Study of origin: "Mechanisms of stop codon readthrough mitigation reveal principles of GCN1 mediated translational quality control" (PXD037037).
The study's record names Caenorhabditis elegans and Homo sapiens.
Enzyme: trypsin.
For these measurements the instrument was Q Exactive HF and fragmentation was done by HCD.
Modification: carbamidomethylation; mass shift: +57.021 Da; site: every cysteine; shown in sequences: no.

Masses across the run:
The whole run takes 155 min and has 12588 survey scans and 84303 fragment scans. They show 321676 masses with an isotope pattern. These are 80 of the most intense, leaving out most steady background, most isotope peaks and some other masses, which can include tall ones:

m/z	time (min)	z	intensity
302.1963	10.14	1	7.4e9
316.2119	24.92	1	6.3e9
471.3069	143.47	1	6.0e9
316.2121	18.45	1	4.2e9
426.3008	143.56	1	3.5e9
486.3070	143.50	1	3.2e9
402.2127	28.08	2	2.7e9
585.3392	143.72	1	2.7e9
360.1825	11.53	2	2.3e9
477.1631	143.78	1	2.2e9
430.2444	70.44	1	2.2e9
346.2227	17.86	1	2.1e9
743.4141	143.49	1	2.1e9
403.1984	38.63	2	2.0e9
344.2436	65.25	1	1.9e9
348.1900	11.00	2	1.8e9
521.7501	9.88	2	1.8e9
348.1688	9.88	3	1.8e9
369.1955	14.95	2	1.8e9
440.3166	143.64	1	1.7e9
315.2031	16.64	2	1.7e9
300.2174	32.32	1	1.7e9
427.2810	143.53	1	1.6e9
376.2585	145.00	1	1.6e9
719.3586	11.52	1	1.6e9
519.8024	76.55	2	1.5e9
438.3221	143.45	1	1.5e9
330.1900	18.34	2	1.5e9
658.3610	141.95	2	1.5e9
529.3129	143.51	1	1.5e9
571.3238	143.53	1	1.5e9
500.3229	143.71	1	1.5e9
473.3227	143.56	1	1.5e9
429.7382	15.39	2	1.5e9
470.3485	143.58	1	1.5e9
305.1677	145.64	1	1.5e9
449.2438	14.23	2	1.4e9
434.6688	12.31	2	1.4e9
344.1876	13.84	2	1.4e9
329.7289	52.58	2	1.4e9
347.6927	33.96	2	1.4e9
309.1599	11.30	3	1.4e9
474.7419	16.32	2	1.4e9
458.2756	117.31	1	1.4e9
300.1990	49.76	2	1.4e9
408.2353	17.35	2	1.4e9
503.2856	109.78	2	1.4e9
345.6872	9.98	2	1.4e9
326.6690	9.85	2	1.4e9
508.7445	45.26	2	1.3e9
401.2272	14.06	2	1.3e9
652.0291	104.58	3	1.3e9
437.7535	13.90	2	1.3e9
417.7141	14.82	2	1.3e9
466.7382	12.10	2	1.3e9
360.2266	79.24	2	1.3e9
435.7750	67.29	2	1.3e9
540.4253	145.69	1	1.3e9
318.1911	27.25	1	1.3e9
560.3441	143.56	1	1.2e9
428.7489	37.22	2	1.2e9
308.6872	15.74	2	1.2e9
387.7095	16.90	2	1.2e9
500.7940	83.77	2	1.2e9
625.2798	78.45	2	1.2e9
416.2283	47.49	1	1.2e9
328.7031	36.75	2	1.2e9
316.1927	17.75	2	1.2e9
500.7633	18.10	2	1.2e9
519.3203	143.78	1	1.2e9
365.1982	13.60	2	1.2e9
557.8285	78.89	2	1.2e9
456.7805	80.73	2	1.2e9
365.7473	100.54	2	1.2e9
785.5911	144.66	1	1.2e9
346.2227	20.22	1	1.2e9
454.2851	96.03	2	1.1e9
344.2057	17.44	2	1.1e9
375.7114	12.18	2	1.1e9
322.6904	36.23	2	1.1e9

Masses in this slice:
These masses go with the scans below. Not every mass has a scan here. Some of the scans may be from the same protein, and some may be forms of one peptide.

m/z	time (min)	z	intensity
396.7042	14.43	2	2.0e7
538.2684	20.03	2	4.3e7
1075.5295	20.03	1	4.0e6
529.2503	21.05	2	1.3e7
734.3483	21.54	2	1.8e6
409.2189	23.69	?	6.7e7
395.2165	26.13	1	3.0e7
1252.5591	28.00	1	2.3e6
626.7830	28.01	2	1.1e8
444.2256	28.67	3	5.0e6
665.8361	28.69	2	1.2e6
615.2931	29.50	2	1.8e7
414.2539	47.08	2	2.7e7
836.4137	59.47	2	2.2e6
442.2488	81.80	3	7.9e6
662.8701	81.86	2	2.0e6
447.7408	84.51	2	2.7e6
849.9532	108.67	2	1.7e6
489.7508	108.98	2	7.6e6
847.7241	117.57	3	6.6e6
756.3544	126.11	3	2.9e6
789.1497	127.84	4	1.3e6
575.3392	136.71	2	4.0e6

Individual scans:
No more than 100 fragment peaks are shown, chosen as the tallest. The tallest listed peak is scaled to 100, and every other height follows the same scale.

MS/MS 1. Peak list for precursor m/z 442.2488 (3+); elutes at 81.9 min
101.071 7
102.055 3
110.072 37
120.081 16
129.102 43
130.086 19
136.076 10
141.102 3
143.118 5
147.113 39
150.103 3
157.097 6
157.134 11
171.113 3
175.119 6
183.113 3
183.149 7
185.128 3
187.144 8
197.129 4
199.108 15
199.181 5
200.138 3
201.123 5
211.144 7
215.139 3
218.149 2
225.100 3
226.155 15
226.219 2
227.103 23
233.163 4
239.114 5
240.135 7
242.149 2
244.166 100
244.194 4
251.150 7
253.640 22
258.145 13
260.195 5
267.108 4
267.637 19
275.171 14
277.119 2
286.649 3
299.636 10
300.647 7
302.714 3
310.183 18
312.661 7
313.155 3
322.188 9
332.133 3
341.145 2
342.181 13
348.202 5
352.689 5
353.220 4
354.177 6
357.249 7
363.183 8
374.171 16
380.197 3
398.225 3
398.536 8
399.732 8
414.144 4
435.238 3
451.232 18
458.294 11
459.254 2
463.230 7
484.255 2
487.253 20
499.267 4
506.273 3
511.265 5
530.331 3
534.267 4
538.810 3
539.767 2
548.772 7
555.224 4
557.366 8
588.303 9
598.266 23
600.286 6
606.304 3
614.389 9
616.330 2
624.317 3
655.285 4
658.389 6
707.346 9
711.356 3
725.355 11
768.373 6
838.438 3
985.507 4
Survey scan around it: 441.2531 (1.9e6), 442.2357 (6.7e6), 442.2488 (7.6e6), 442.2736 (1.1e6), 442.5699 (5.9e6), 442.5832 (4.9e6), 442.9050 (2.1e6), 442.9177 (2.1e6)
Peptide call: ALHEM[+15.9949]IGVTLPK - 99%
From: Sodium- and chloride-dependent betaine transporter (snf-3, G5EBN9)
Matched peaks:
imm. E 102.055
imm. H 110.072
y1-H2O 129.102
y1-NH3 130.086
y1 147.113
a2 157.134
b2 185.128
y2-H2O 226.155
int(GVT-H2O) 240.135
y2 244.166
int(GVT) 258.145
b5++ 299.636
b3 322.188
y3 357.249
int(HEM[+15.9949]) 414.144
b4 451.232
y4 458.294
b5-CH4SO 534.267
y5 557.366
b5 598.266
y6 614.389
b6 711.356
b7 768.373
Probably co-isolated: IPEFIHTPDGAK/3 at m/z 442.24, with b2 211.144, y2 218.149, y3 275.171, b4 487.253, y6 588.303, y7 725.355, y8 838.438, y9 985.507

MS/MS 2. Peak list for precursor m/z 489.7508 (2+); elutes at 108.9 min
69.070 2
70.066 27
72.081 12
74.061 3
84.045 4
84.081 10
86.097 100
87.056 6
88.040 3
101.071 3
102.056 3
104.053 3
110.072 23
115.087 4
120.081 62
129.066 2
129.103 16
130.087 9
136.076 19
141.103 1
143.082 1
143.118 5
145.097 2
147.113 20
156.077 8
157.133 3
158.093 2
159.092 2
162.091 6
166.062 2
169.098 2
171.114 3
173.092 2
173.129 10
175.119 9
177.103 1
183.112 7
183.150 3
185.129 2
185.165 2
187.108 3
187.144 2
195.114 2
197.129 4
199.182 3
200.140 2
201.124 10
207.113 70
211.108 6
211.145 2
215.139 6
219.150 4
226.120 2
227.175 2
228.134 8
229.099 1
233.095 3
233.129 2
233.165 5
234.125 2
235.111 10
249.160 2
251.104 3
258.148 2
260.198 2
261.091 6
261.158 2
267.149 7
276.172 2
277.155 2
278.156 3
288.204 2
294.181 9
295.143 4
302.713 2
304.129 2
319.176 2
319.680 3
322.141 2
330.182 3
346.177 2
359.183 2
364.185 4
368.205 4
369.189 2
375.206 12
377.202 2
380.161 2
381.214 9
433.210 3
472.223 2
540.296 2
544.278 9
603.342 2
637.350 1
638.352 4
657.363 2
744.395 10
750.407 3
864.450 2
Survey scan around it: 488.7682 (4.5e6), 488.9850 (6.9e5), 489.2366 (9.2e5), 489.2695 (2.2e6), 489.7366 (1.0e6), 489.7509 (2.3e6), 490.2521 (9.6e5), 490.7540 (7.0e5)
Peptide call: SFSIYSFK - 99%
From: DM13 domain-containing protein (XG314, G5EBU2)
Matched peaks:
imm. K-NH3 84.081
imm. L/I 86.097
imm. F 120.081
y1-H2O 129.103
y1-NH3 130.087
imm. Y 136.076
y1 147.113
int(SI-CO) 173.129
int(SI-H2O) 183.112
int(SI) 201.124
a2 207.113
int(YS-H2O) 233.095
b2 235.111
int(YS) 251.104
y2-H2O 276.172
y2-NH3 277.155
y2 294.181
b3-H2O 304.129
b3 322.141
y3-NH3 364.185
y3 381.214
y4 544.278
y5 657.363
y6 744.395

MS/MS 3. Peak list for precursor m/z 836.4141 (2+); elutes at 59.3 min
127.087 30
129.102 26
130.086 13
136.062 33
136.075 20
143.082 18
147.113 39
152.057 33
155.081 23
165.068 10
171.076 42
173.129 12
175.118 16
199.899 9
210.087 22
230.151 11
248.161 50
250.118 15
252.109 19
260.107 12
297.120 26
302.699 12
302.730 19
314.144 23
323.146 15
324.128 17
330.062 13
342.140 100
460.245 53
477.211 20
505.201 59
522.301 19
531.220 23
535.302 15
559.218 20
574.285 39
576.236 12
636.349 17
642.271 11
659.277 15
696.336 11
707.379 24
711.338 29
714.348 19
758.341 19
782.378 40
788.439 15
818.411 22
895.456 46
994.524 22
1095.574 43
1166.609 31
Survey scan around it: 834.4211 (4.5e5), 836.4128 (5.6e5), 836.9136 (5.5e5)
Peptide call: no reliable match

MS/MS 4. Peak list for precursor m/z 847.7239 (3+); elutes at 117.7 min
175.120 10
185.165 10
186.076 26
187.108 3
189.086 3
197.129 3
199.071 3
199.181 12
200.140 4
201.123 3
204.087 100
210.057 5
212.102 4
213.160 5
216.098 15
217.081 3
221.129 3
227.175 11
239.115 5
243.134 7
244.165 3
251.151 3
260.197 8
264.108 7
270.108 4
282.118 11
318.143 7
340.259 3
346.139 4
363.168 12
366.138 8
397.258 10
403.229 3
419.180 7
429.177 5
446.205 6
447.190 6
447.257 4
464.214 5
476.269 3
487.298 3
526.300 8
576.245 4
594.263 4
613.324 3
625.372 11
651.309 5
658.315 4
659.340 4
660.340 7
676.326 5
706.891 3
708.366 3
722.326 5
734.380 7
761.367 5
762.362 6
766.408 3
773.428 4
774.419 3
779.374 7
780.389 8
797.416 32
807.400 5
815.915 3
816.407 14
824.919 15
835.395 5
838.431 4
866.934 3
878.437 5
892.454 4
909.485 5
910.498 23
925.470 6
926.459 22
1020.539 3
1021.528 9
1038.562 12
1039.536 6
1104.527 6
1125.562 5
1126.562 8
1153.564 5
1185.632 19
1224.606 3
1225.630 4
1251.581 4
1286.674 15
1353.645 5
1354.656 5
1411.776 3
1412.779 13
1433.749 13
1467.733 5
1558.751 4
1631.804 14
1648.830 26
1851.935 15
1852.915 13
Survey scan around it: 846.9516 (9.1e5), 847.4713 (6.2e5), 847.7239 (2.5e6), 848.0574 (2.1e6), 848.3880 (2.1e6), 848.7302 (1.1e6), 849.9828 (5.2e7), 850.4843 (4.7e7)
Peptide call: TN[+892.3172]FTFQLGDVEHIK - 90%
From: DM13 domain-containing protein (XG314, G5EBU2)
Matched peaks:
HexNAc-H2O oxonium 186.076
b2-NH3 199.071
HexNAc oxonium 204.087
b2 216.098
int(HI) 251.151
y2 260.197
b3-NH3 346.139
b3 363.168
HexHexNAc oxonium 366.138
y3 397.258
b4-H2O 446.205
b4-NH3 447.190
b4 464.214
y4 526.300
b5-NH3 594.263
y5 625.372
y12-H2O++ 708.366
b6-NH3 722.326
y7-NH3 780.389
y7 797.416
Y0++ 824.919
b7-NH3 835.395
y8 910.498
Y1++ 926.459
y9-H2O 1020.539
y9-NH3 1021.528
y9 1038.562
y10 1185.632
y11 1286.674
y12 1433.749
Y0 1648.830
Y1 1851.935

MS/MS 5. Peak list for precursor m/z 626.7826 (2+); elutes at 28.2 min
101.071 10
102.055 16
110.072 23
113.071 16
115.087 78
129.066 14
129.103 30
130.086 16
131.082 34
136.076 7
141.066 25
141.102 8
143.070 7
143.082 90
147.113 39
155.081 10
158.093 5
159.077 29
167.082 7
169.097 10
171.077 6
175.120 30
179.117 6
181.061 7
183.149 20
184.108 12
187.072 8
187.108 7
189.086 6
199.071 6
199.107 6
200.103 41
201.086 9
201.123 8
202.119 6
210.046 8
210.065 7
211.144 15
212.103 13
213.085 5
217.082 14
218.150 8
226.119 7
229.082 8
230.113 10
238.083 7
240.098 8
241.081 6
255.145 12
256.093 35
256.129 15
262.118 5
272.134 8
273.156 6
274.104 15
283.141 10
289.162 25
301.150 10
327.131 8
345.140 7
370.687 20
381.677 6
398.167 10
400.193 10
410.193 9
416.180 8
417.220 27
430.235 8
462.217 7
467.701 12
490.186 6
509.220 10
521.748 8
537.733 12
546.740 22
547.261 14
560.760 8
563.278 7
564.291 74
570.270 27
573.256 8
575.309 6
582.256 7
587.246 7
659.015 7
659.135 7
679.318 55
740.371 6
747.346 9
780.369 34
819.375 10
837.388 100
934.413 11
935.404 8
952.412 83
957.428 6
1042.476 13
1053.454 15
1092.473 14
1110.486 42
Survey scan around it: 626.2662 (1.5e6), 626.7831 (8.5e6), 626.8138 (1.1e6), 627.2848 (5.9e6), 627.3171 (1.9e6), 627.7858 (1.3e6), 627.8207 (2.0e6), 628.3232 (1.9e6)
Peptide call: AAGTDGTDFQNR - 99%
From: Protein jagunal homolog (K05C4.2, Q9XUU9)
Matched peaks:
imm. Q 101.071
a2 115.087
int(AG) 129.066
int(GT-CO) 131.082
int(GT-H2O) 141.066
b2 143.082
y1-NH3 158.093
int(GT) 159.077
y1 175.120
int(TD-CO) 189.086
int(TD-H2O) 199.071
b3 200.103
int(AGT-H2O) 212.103
int(TD) 217.082
int(AGT) 230.113
int(GTD-H2O) 256.093
y2-NH3 272.134
a4 273.156
int(GTD) 274.104
b4-H2O 283.141
y2 289.162
b4 301.150
int(AGTD) 345.140
y6-H2O++ 381.677
b5-H2O 398.167
y3-NH3 400.193
y7-H2O++ 410.193
b5 416.180
y3 417.220
y8-H2O++ 467.701
y10-H2O++ 546.740
y4-NH3 547.261
y4 564.291
y11-H2O++ 582.256
y5 679.318
y6 780.369
y7-H2O 819.375
y7 837.388
y8-H2O 934.413
y8 952.412
y9 1053.454
y10-H2O 1092.473
y10 1110.486

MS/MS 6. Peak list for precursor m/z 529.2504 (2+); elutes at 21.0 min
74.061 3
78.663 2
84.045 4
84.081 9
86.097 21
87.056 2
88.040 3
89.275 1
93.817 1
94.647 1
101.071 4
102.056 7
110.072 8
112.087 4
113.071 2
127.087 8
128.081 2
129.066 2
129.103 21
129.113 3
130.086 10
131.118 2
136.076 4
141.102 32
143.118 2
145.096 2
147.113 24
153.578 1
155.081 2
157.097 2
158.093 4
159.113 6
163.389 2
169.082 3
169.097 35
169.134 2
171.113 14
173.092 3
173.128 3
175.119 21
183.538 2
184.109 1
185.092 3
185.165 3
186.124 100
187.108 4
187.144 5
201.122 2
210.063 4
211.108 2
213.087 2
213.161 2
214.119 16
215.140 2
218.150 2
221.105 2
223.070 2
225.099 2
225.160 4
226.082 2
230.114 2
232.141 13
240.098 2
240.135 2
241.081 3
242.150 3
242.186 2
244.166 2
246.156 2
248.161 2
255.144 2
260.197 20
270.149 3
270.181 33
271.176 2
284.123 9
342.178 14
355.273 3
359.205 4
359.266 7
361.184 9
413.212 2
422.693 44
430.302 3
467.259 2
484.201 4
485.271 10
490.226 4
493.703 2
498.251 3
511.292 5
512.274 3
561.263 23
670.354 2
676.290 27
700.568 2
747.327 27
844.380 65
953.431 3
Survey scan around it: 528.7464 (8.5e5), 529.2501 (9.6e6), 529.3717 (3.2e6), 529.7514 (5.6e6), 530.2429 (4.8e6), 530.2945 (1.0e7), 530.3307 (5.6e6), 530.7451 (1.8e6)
Peptide call: NVPADAEEGR - 99%
From: Plasma membrane proteolipid 3 (CELE_T23B3.2, P91491)
Matched peaks:
imm. E-H2O 84.045
a1 87.056
imm. D 88.040
imm. E 102.056
imm. R-NH3 112.087
imm. R 129.113
int(PA-CO) 141.102
y1-NH3 158.093
int(PA) 169.097
y1 175.119
a2 186.124
b2 214.119
y2 232.141
int(PAD) 284.123
y3 361.184
y8++ 422.693
int(PADAE) 484.201
y4 490.226
y5 561.263
y6 676.290
y7 747.327
y8 844.380

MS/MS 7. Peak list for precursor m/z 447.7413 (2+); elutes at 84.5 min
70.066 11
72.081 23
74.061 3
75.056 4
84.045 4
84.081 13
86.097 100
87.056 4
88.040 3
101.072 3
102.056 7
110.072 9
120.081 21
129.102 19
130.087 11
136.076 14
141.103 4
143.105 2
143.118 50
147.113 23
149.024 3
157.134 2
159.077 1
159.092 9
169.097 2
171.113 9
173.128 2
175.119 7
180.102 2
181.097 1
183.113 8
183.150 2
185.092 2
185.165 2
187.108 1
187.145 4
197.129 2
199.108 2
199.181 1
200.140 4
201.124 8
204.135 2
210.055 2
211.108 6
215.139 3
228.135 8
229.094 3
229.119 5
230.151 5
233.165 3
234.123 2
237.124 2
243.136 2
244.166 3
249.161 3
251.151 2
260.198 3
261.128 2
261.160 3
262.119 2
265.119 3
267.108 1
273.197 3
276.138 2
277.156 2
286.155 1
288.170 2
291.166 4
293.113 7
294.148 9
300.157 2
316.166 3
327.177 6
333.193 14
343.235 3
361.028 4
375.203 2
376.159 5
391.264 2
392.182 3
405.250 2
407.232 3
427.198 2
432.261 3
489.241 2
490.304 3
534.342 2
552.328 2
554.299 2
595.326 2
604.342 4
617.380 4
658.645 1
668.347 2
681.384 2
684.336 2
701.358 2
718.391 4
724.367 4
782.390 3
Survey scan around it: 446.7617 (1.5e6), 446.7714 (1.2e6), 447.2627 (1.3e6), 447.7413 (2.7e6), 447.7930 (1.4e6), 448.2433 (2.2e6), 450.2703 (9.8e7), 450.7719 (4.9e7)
Peptide call: GIEYVWK - 95%
From: Sodium- and chloride-dependent betaine transporter (snf-3, G5EBN9)
Matched peaks:
imm. V 72.081
imm. E-H2O 84.045
imm. K-NH3 84.081
imm. L/I 86.097
imm. E 102.056
y1-H2O 129.102
y1-NH3 130.087
imm. Y 136.076
a2 143.118
y1 147.113
imm. W 159.092
b2 171.113
int(IE-CO) 215.139
int(IE) 243.136
int(EY-CO) 265.119
int(VW) 286.155
int(EY) 293.113
b3 300.157
y2-NH3 316.166
y2 333.193
int(EYV) 392.182
y3 432.261
y4 595.326
y5 724.367

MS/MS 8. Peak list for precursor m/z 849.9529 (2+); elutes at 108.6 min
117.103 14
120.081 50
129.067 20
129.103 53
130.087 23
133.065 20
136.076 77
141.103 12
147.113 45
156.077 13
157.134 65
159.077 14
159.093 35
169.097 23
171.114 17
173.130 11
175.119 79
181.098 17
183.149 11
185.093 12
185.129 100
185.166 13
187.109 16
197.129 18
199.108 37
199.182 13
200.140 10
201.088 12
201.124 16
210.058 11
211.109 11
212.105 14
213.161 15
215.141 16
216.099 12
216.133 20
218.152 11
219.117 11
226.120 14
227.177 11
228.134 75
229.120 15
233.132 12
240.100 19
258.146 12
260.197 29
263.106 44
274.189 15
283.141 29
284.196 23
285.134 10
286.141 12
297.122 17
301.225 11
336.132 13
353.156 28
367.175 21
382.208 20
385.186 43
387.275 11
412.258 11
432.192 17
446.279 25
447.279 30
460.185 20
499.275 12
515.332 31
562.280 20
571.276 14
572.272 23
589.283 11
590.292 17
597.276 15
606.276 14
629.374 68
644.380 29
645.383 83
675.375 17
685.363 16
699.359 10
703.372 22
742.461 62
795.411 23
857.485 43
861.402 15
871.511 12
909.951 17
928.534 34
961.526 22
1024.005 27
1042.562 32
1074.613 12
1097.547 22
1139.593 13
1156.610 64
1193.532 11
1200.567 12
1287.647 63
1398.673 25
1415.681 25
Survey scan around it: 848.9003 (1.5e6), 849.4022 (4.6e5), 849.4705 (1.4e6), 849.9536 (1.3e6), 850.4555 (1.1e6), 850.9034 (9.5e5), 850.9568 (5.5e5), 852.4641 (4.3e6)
Peptide call: AIVQMNNADIGGQIVR - 99%
From: RRM domain-containing protein (tiar-2, Q9U2F5)
Matched peaks:
a2 157.134
y1 175.119
b2 185.129
int(IGG) 228.134
y2 274.189
b3 284.196
int(DIG) 286.141
y3 387.275
b4 412.258
y4 515.332
y6 629.374
y13-H2O++ 699.359
y7 742.461
y8 857.485
y9 928.534
y10 1042.562
y11-NH3 1139.593
y11 1156.610
y12 1287.647
y13-NH3 1398.673
y13 1415.681

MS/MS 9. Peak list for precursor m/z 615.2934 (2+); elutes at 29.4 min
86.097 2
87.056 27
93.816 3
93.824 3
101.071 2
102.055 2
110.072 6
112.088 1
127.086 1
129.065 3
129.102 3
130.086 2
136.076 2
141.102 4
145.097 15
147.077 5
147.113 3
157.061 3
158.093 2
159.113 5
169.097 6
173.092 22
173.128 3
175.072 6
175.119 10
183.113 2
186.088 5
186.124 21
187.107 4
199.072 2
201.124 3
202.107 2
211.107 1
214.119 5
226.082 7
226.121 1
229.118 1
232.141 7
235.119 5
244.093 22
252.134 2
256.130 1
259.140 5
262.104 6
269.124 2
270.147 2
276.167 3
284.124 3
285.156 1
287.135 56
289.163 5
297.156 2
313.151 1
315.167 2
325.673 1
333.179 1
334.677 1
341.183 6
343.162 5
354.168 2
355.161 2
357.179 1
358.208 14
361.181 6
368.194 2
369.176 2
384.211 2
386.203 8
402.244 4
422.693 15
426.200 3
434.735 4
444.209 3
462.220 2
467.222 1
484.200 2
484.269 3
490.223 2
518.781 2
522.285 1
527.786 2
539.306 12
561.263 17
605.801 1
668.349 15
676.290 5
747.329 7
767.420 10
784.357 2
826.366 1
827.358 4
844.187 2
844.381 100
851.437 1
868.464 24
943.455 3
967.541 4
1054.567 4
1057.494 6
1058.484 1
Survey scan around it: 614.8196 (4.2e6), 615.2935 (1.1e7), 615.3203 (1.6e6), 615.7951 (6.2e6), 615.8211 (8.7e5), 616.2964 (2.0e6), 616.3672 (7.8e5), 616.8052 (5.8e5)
Relative to scan 6, the neutral mass is about 172.09 Da heavier. Shared peaks include that scan's y2, y3, y4, y5, y6, y7, y8 and y8++. Shifted by that mass: that scan's b2 to 386.203 (b4 here).
Peptide call: TANVPADAEEGR - 99%
From: Plasma membrane proteolipid 3 (CELE_T23B3.2, P91491)
Matched peaks:
imm. N 87.056
imm. E 102.055
imm. R-NH3 112.088
int(PA-CO) 141.102
a2 145.097
y1-NH3 158.093
int(PA) 169.097
b2 173.092
y1 175.119
int(AN) 186.088
int(NV-CO) 186.124
int(NV) 214.119
y2 232.141
a3 259.140
b3-H2O 269.124
int(PAD) 284.124
int(ANV) 285.156
b3 287.135
int(PADA) 355.161
a4 358.208
y3 361.181
b4-H2O 368.194
b4-NH3 369.176
b4 386.203
y8++ 422.693
y4 490.223
y5 561.263
y6 676.290
y7 747.329
y8-H2O 826.366
y8-NH3 827.358
y8 844.381
y9 943.455
y10 1057.494

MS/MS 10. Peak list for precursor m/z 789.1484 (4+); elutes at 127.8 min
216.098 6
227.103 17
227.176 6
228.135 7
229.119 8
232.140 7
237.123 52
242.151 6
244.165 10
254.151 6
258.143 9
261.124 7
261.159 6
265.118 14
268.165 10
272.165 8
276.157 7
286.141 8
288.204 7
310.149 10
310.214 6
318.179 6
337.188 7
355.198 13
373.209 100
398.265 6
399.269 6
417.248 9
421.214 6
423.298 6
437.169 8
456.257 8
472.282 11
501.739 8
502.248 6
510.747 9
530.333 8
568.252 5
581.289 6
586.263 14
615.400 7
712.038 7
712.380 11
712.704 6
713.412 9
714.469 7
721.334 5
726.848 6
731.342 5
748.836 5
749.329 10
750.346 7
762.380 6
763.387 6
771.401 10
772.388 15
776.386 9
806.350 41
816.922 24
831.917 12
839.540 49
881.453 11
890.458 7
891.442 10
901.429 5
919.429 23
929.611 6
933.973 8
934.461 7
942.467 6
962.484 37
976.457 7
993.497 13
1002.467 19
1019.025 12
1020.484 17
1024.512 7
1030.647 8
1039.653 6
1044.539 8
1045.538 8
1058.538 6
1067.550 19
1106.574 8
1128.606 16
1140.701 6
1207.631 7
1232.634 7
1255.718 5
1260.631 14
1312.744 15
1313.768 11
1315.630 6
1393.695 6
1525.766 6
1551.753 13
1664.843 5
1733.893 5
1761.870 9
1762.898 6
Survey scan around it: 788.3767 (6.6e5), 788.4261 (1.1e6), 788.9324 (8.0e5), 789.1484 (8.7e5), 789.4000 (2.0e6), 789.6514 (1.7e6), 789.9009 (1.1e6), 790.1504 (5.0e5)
Peptide call: AHTFEYGITPLGSFPEDNDRVVVHVPEK - 99%
From: DM13 domain-containing protein (XG314, G5EBU2)
Matched peaks:
int(PE) 227.103
y2-H2O 258.143
int(PLG) 268.165
y2 276.157
b3 310.149
y3-H2O 355.198
y3 373.209
y4 472.282
b9-H2O++ 501.739
b9++ 510.747
b5-H2O 568.252
b5 586.263
y19+++ 712.038
a6 721.334
b6 749.329
b7 806.350
y14++ 816.922
y15-H2O++ 881.453
y15++ 890.458
a8 891.442
b8-H2O 901.429
b8 919.429
y16++ 933.973
y17++ 962.484
b9-H2O 1002.467
y18++ 1019.025
b9 1020.484
y19-H2O++ 1058.538
y19++ 1067.550
y15-NH3 1762.898

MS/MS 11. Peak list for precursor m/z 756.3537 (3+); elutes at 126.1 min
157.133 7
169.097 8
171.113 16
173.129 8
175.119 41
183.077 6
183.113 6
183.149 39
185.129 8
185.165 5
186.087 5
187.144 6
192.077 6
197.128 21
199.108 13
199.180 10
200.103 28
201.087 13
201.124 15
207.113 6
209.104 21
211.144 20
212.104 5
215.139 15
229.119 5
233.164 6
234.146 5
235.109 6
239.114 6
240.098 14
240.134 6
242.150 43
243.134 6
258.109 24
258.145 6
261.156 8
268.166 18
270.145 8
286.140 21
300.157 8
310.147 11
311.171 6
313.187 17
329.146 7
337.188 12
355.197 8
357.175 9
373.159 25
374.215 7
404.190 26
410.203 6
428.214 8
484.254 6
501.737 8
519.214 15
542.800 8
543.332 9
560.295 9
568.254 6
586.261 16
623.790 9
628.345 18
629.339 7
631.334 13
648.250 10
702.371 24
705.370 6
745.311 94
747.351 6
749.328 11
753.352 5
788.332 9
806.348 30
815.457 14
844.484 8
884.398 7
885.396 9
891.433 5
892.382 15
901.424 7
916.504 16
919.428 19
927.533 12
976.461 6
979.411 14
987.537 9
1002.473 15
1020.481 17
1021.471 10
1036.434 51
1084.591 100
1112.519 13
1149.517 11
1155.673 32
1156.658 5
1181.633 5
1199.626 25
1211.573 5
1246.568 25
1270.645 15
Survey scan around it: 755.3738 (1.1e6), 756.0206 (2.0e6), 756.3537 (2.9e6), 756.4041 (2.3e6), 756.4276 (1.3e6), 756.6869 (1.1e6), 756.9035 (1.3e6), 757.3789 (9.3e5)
Peptide call: AHTFEYGITPLGSFPEDNDR at M+1 - 99%
From: DM13 domain-containing protein (XG314, G5EBU2)
Matched peaks:
y1 175.119
b2 209.104
int(LGS-H2O) 240.134
int(LGS) 258.145
int(PLG) 268.166
b3 310.147
int(PLGS) 355.197
y6++ 373.159
y3 404.190
b9-H2O++ 501.737
y4 519.214
b5-H2O 568.254
b5 586.261
y11++ 623.790
y5 648.250
y6 745.311
b6 749.328
b7-H2O 788.332
b7 806.348
a8 891.433
y7 892.382
b8-H2O 901.424
b8 919.428
y8 979.411
b9-H2O 1002.473
b9 1020.481
y9 1036.434
y10 1149.517
y11 1246.568

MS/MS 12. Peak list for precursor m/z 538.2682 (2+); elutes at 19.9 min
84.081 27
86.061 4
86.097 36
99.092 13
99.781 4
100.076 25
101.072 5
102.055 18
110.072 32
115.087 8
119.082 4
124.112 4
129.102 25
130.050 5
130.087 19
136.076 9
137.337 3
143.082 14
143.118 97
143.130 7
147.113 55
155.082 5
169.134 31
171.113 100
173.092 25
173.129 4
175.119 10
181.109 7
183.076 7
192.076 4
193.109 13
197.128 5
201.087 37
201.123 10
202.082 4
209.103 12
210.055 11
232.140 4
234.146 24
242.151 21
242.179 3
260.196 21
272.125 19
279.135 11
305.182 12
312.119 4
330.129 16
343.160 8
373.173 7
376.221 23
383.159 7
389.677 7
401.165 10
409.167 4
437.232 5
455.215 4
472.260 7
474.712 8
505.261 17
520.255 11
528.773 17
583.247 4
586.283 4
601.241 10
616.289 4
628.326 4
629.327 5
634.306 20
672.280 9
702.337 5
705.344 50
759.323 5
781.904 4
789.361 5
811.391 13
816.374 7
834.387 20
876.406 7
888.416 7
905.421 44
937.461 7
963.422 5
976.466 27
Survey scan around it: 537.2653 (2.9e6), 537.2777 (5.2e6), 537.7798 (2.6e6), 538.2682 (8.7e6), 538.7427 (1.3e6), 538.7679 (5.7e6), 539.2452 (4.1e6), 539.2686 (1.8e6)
Peptide call: VAAEAEEAASK - 99%
From: Proteasome subunit alpha type-7 (pas-4, Q95005)
Matched peaks:
imm. K-NH3 84.081
imm. E 102.055
int(AA-CO) 115.087
y1-H2O 129.102
y1-NH3 130.087
int(AA) 143.082
a2 143.118
y1 147.113
b2 171.113
int(AE-CO) 173.092
int(AE-H2O) 183.076
int(AE) 201.087
y2 234.146
b3 242.151
int(AAE) 272.125
y3 305.182
int(EAE-H2O) 312.119
int(EAE) 330.129
int(AAEA) 343.160
y4 376.221
int(AEAE) 401.165
y5 505.261
y6-H2O 616.289
y6 634.306
y7 705.344
y8-H2O 816.374
y8 834.387
y9 905.421
y10 976.466

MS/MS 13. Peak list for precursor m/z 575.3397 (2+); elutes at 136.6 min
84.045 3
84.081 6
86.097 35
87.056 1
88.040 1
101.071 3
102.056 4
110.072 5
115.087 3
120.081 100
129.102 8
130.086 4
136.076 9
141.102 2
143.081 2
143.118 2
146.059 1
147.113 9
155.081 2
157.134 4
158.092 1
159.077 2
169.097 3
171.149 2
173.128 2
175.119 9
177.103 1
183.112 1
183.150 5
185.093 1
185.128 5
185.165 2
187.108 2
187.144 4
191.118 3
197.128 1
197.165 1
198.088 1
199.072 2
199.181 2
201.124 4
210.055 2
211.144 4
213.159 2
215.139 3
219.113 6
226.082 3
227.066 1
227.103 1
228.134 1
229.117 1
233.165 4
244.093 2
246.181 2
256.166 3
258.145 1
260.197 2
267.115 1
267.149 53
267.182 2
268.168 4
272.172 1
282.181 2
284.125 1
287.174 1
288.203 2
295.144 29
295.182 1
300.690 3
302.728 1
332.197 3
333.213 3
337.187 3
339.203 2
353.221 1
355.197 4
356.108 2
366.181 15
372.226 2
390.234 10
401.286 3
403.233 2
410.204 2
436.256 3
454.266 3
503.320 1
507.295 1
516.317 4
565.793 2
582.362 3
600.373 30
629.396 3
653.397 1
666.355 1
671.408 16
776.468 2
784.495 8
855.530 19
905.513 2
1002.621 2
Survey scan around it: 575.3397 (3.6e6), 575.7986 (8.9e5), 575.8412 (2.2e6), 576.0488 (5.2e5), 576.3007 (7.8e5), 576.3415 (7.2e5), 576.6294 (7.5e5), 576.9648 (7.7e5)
Peptide call: FFALAPIGSVK - 99%
From: Lipase lipl-5 (lipl-5, O61866)
Matched peaks:
imm. K-NH3 84.081
imm. L/I 86.097
imm. F 120.081
y1-H2O 129.102
y1-NH3 130.086
int(AP-CO) 141.102
y1 147.113
int(AL-CO) 157.134
int(AP) 169.097
int(PI-CO) 183.150
int(AL) 185.128
int(SV) 187.108
int(FA-CO) 191.118
int(PI) 211.144
int(FA) 219.113
y2 246.181
int(ALA) 256.166
int(IGS) 258.145
a2 267.149
int(PIG) 268.168
int(LAP) 282.181
b2 295.144
y6++ 300.690
int(FAL) 332.197
y3 333.213
int(APIG) 339.203
int(PIGS) 355.197
b3 366.181
y4-H2O 372.226
y4 390.234
int(FALA) 403.233
int(PIGSV) 454.266
y5 503.320
y6-H2O 582.362
y6 600.373
y7-H2O 653.397
y7 671.408
y8 784.495
y9 855.530

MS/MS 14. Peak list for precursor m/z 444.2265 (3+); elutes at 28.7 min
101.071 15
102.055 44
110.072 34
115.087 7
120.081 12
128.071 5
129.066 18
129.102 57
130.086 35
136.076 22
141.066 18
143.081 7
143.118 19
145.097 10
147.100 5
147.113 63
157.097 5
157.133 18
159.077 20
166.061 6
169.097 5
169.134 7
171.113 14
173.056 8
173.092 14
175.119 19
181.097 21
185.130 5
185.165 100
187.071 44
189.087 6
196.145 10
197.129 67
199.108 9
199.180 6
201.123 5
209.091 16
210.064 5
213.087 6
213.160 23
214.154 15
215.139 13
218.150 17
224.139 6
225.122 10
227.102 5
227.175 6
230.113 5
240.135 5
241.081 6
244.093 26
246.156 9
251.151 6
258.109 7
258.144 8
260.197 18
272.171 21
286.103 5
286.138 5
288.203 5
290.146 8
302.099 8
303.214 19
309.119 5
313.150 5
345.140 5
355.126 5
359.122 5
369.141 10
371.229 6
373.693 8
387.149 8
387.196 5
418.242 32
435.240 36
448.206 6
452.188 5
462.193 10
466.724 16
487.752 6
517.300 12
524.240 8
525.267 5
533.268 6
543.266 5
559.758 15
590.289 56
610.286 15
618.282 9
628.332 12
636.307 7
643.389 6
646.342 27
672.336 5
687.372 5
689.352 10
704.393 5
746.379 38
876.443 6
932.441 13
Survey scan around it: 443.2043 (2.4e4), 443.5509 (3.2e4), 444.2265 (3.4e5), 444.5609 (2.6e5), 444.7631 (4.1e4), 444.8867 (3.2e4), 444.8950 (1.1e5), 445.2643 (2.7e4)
Peptide call: LVADGEGVGDDRK - 99%
From: THO complex subunit 7 homolog (thoc-7, Q9U3S3)
Matched peaks:
imm. E 102.055
y1-H2O 129.102
y1-NH3 130.086
y1 147.113
a2 185.165
b2 213.160
int(ADG) 244.093
int(VAD) 286.138
int(DGE) 302.099
y2 303.214
int(DGEG) 359.122
y7++ 373.693
int(VGDD) 387.149
y3 418.242
y9++ 466.724
y10++ 524.240
y4 533.268
y11++ 559.758
y5 590.289
y6-NH3 672.336
y6 689.352
y7 746.379
y9 932.441

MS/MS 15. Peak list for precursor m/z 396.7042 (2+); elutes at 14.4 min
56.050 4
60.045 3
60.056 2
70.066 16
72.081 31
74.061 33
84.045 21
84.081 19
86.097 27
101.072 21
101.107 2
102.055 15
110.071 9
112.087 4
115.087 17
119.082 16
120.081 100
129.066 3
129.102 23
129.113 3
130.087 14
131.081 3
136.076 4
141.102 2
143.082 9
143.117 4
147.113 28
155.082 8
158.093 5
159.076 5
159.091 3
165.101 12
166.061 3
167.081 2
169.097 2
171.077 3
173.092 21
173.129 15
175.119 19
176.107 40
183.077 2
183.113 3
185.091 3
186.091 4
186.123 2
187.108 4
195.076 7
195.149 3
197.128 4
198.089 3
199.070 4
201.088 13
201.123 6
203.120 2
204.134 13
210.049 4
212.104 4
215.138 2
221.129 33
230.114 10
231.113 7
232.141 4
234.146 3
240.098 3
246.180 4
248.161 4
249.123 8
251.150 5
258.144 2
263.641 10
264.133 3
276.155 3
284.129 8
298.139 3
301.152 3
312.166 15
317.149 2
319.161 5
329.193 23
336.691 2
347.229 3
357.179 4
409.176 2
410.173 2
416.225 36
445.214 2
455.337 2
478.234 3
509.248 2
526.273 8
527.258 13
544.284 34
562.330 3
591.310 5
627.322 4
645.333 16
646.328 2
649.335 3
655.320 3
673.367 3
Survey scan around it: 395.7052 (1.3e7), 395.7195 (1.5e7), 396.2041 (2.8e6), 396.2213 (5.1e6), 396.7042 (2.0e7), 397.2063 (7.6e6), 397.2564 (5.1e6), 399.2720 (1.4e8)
Peptide call: FTQSPGR - 99%
From: Proteasome subunit alpha type-7 (pas-4, Q95005)
Matched peaks:
imm. S 60.045
imm. P 70.066
imm. T 74.061
imm. Q-NH3 84.045
imm. Q 101.072
imm. R-NH3 112.087
imm. F 120.081
imm. R 129.113
y1-NH3 158.093
y1 175.119
a2 221.129
b2-H2O 231.113
y2 232.141
b2 249.123
y5-H2O++ 263.641
y5-NH3++ 264.133
y3-NH3 312.166
y3 329.193
y4 416.225
y5-H2O 526.273
y5-NH3 527.258
y5 544.284
y6-H2O 627.322
y6 645.333

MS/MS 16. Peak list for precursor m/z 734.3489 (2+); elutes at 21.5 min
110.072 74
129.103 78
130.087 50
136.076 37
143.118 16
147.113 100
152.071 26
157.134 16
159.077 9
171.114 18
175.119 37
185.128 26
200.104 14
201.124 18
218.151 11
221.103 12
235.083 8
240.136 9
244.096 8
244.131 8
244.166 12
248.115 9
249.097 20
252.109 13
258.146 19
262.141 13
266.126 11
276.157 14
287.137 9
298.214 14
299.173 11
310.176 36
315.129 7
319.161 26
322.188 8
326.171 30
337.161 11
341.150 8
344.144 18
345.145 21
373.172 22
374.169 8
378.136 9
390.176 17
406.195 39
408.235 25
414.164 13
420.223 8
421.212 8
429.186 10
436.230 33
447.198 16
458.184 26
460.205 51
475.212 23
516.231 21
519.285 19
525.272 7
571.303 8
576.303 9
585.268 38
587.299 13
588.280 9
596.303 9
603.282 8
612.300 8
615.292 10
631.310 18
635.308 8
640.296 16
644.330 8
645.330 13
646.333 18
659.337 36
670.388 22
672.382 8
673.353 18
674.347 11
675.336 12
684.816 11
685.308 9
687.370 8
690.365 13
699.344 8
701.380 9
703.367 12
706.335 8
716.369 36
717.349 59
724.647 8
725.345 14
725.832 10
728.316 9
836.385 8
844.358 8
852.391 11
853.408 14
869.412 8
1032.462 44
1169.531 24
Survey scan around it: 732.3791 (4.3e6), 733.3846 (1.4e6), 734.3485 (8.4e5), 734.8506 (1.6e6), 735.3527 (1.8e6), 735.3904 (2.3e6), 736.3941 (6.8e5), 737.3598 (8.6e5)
Peptide call: unidentified

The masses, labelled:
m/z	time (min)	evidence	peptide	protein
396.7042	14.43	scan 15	FTQSPGR	pas-4
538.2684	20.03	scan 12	VAAEAEEAASK	pas-4
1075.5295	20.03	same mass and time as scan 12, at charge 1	VAAEAEEAASK	pas-4
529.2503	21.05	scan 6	NVPADAEEGR	Plasma membrane proteolipid 3 (P91491)
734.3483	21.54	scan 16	unassigned	-
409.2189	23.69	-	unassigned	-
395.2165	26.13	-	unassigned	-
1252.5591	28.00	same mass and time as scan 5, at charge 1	AAGTDGTDFQNR	K05C4.2
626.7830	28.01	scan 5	AAGTDGTDFQNR	K05C4.2
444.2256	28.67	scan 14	LVADGEGVGDDRK	thoc-7
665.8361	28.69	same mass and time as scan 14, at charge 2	LVADGEGVGDDRK	thoc-7
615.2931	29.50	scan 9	TANVPADAEEGR	Plasma membrane proteolipid 3 (P91491)
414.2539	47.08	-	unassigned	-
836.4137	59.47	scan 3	unassigned	-
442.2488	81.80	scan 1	ALHEM[+15.9949]IGVTLPK	snf-3
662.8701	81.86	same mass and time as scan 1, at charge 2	ALHEM[+15.9949]IGVTLPK	snf-3
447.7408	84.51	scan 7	GIEYVWK	snf-3
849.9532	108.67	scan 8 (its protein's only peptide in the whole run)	AIVQMNNADIGGQIVR	tiar-2 (rests on one peptide)
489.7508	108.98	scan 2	SFSIYSFK	XG314
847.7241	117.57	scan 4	TN[+892.3172]FTFQLGDVEHIK	XG314
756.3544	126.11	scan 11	AHTFEYGITPLGSFPEDNDR at M+1	XG314
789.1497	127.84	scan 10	AHTFEYGITPLGSFPEDNDRVVVHVPEK	XG314
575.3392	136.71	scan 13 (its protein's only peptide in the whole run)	FFALAPIGSVK	lipl-5 (rests on one peptide)

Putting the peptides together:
- Scans 1 and 7: 2 peptides of Sodium- and chloride-dependent betaine transporter (snf-3, G5EBN9). These scans cover residues 480-498 of its 600 residues.
- Scans 2, 4, 10 and 11: 4 peptides of DM13 domain-containing protein (XG314, G5EBU2). These scans cover residues 87-114, 122-129 and 300-313 of its 511 residues.
- Scans 6 and 9: 2 peptides of Plasma membrane proteolipid 3 (CELE_T23B3.2, P91491). These scans cover residues 7-18 of its 92 residues.
- Scans 12 and 15: 2 peptides of Proteasome subunit alpha type-7 (pas-4, Q95005). These scans cover residues 119-125 and 241-251 of its 253 residues.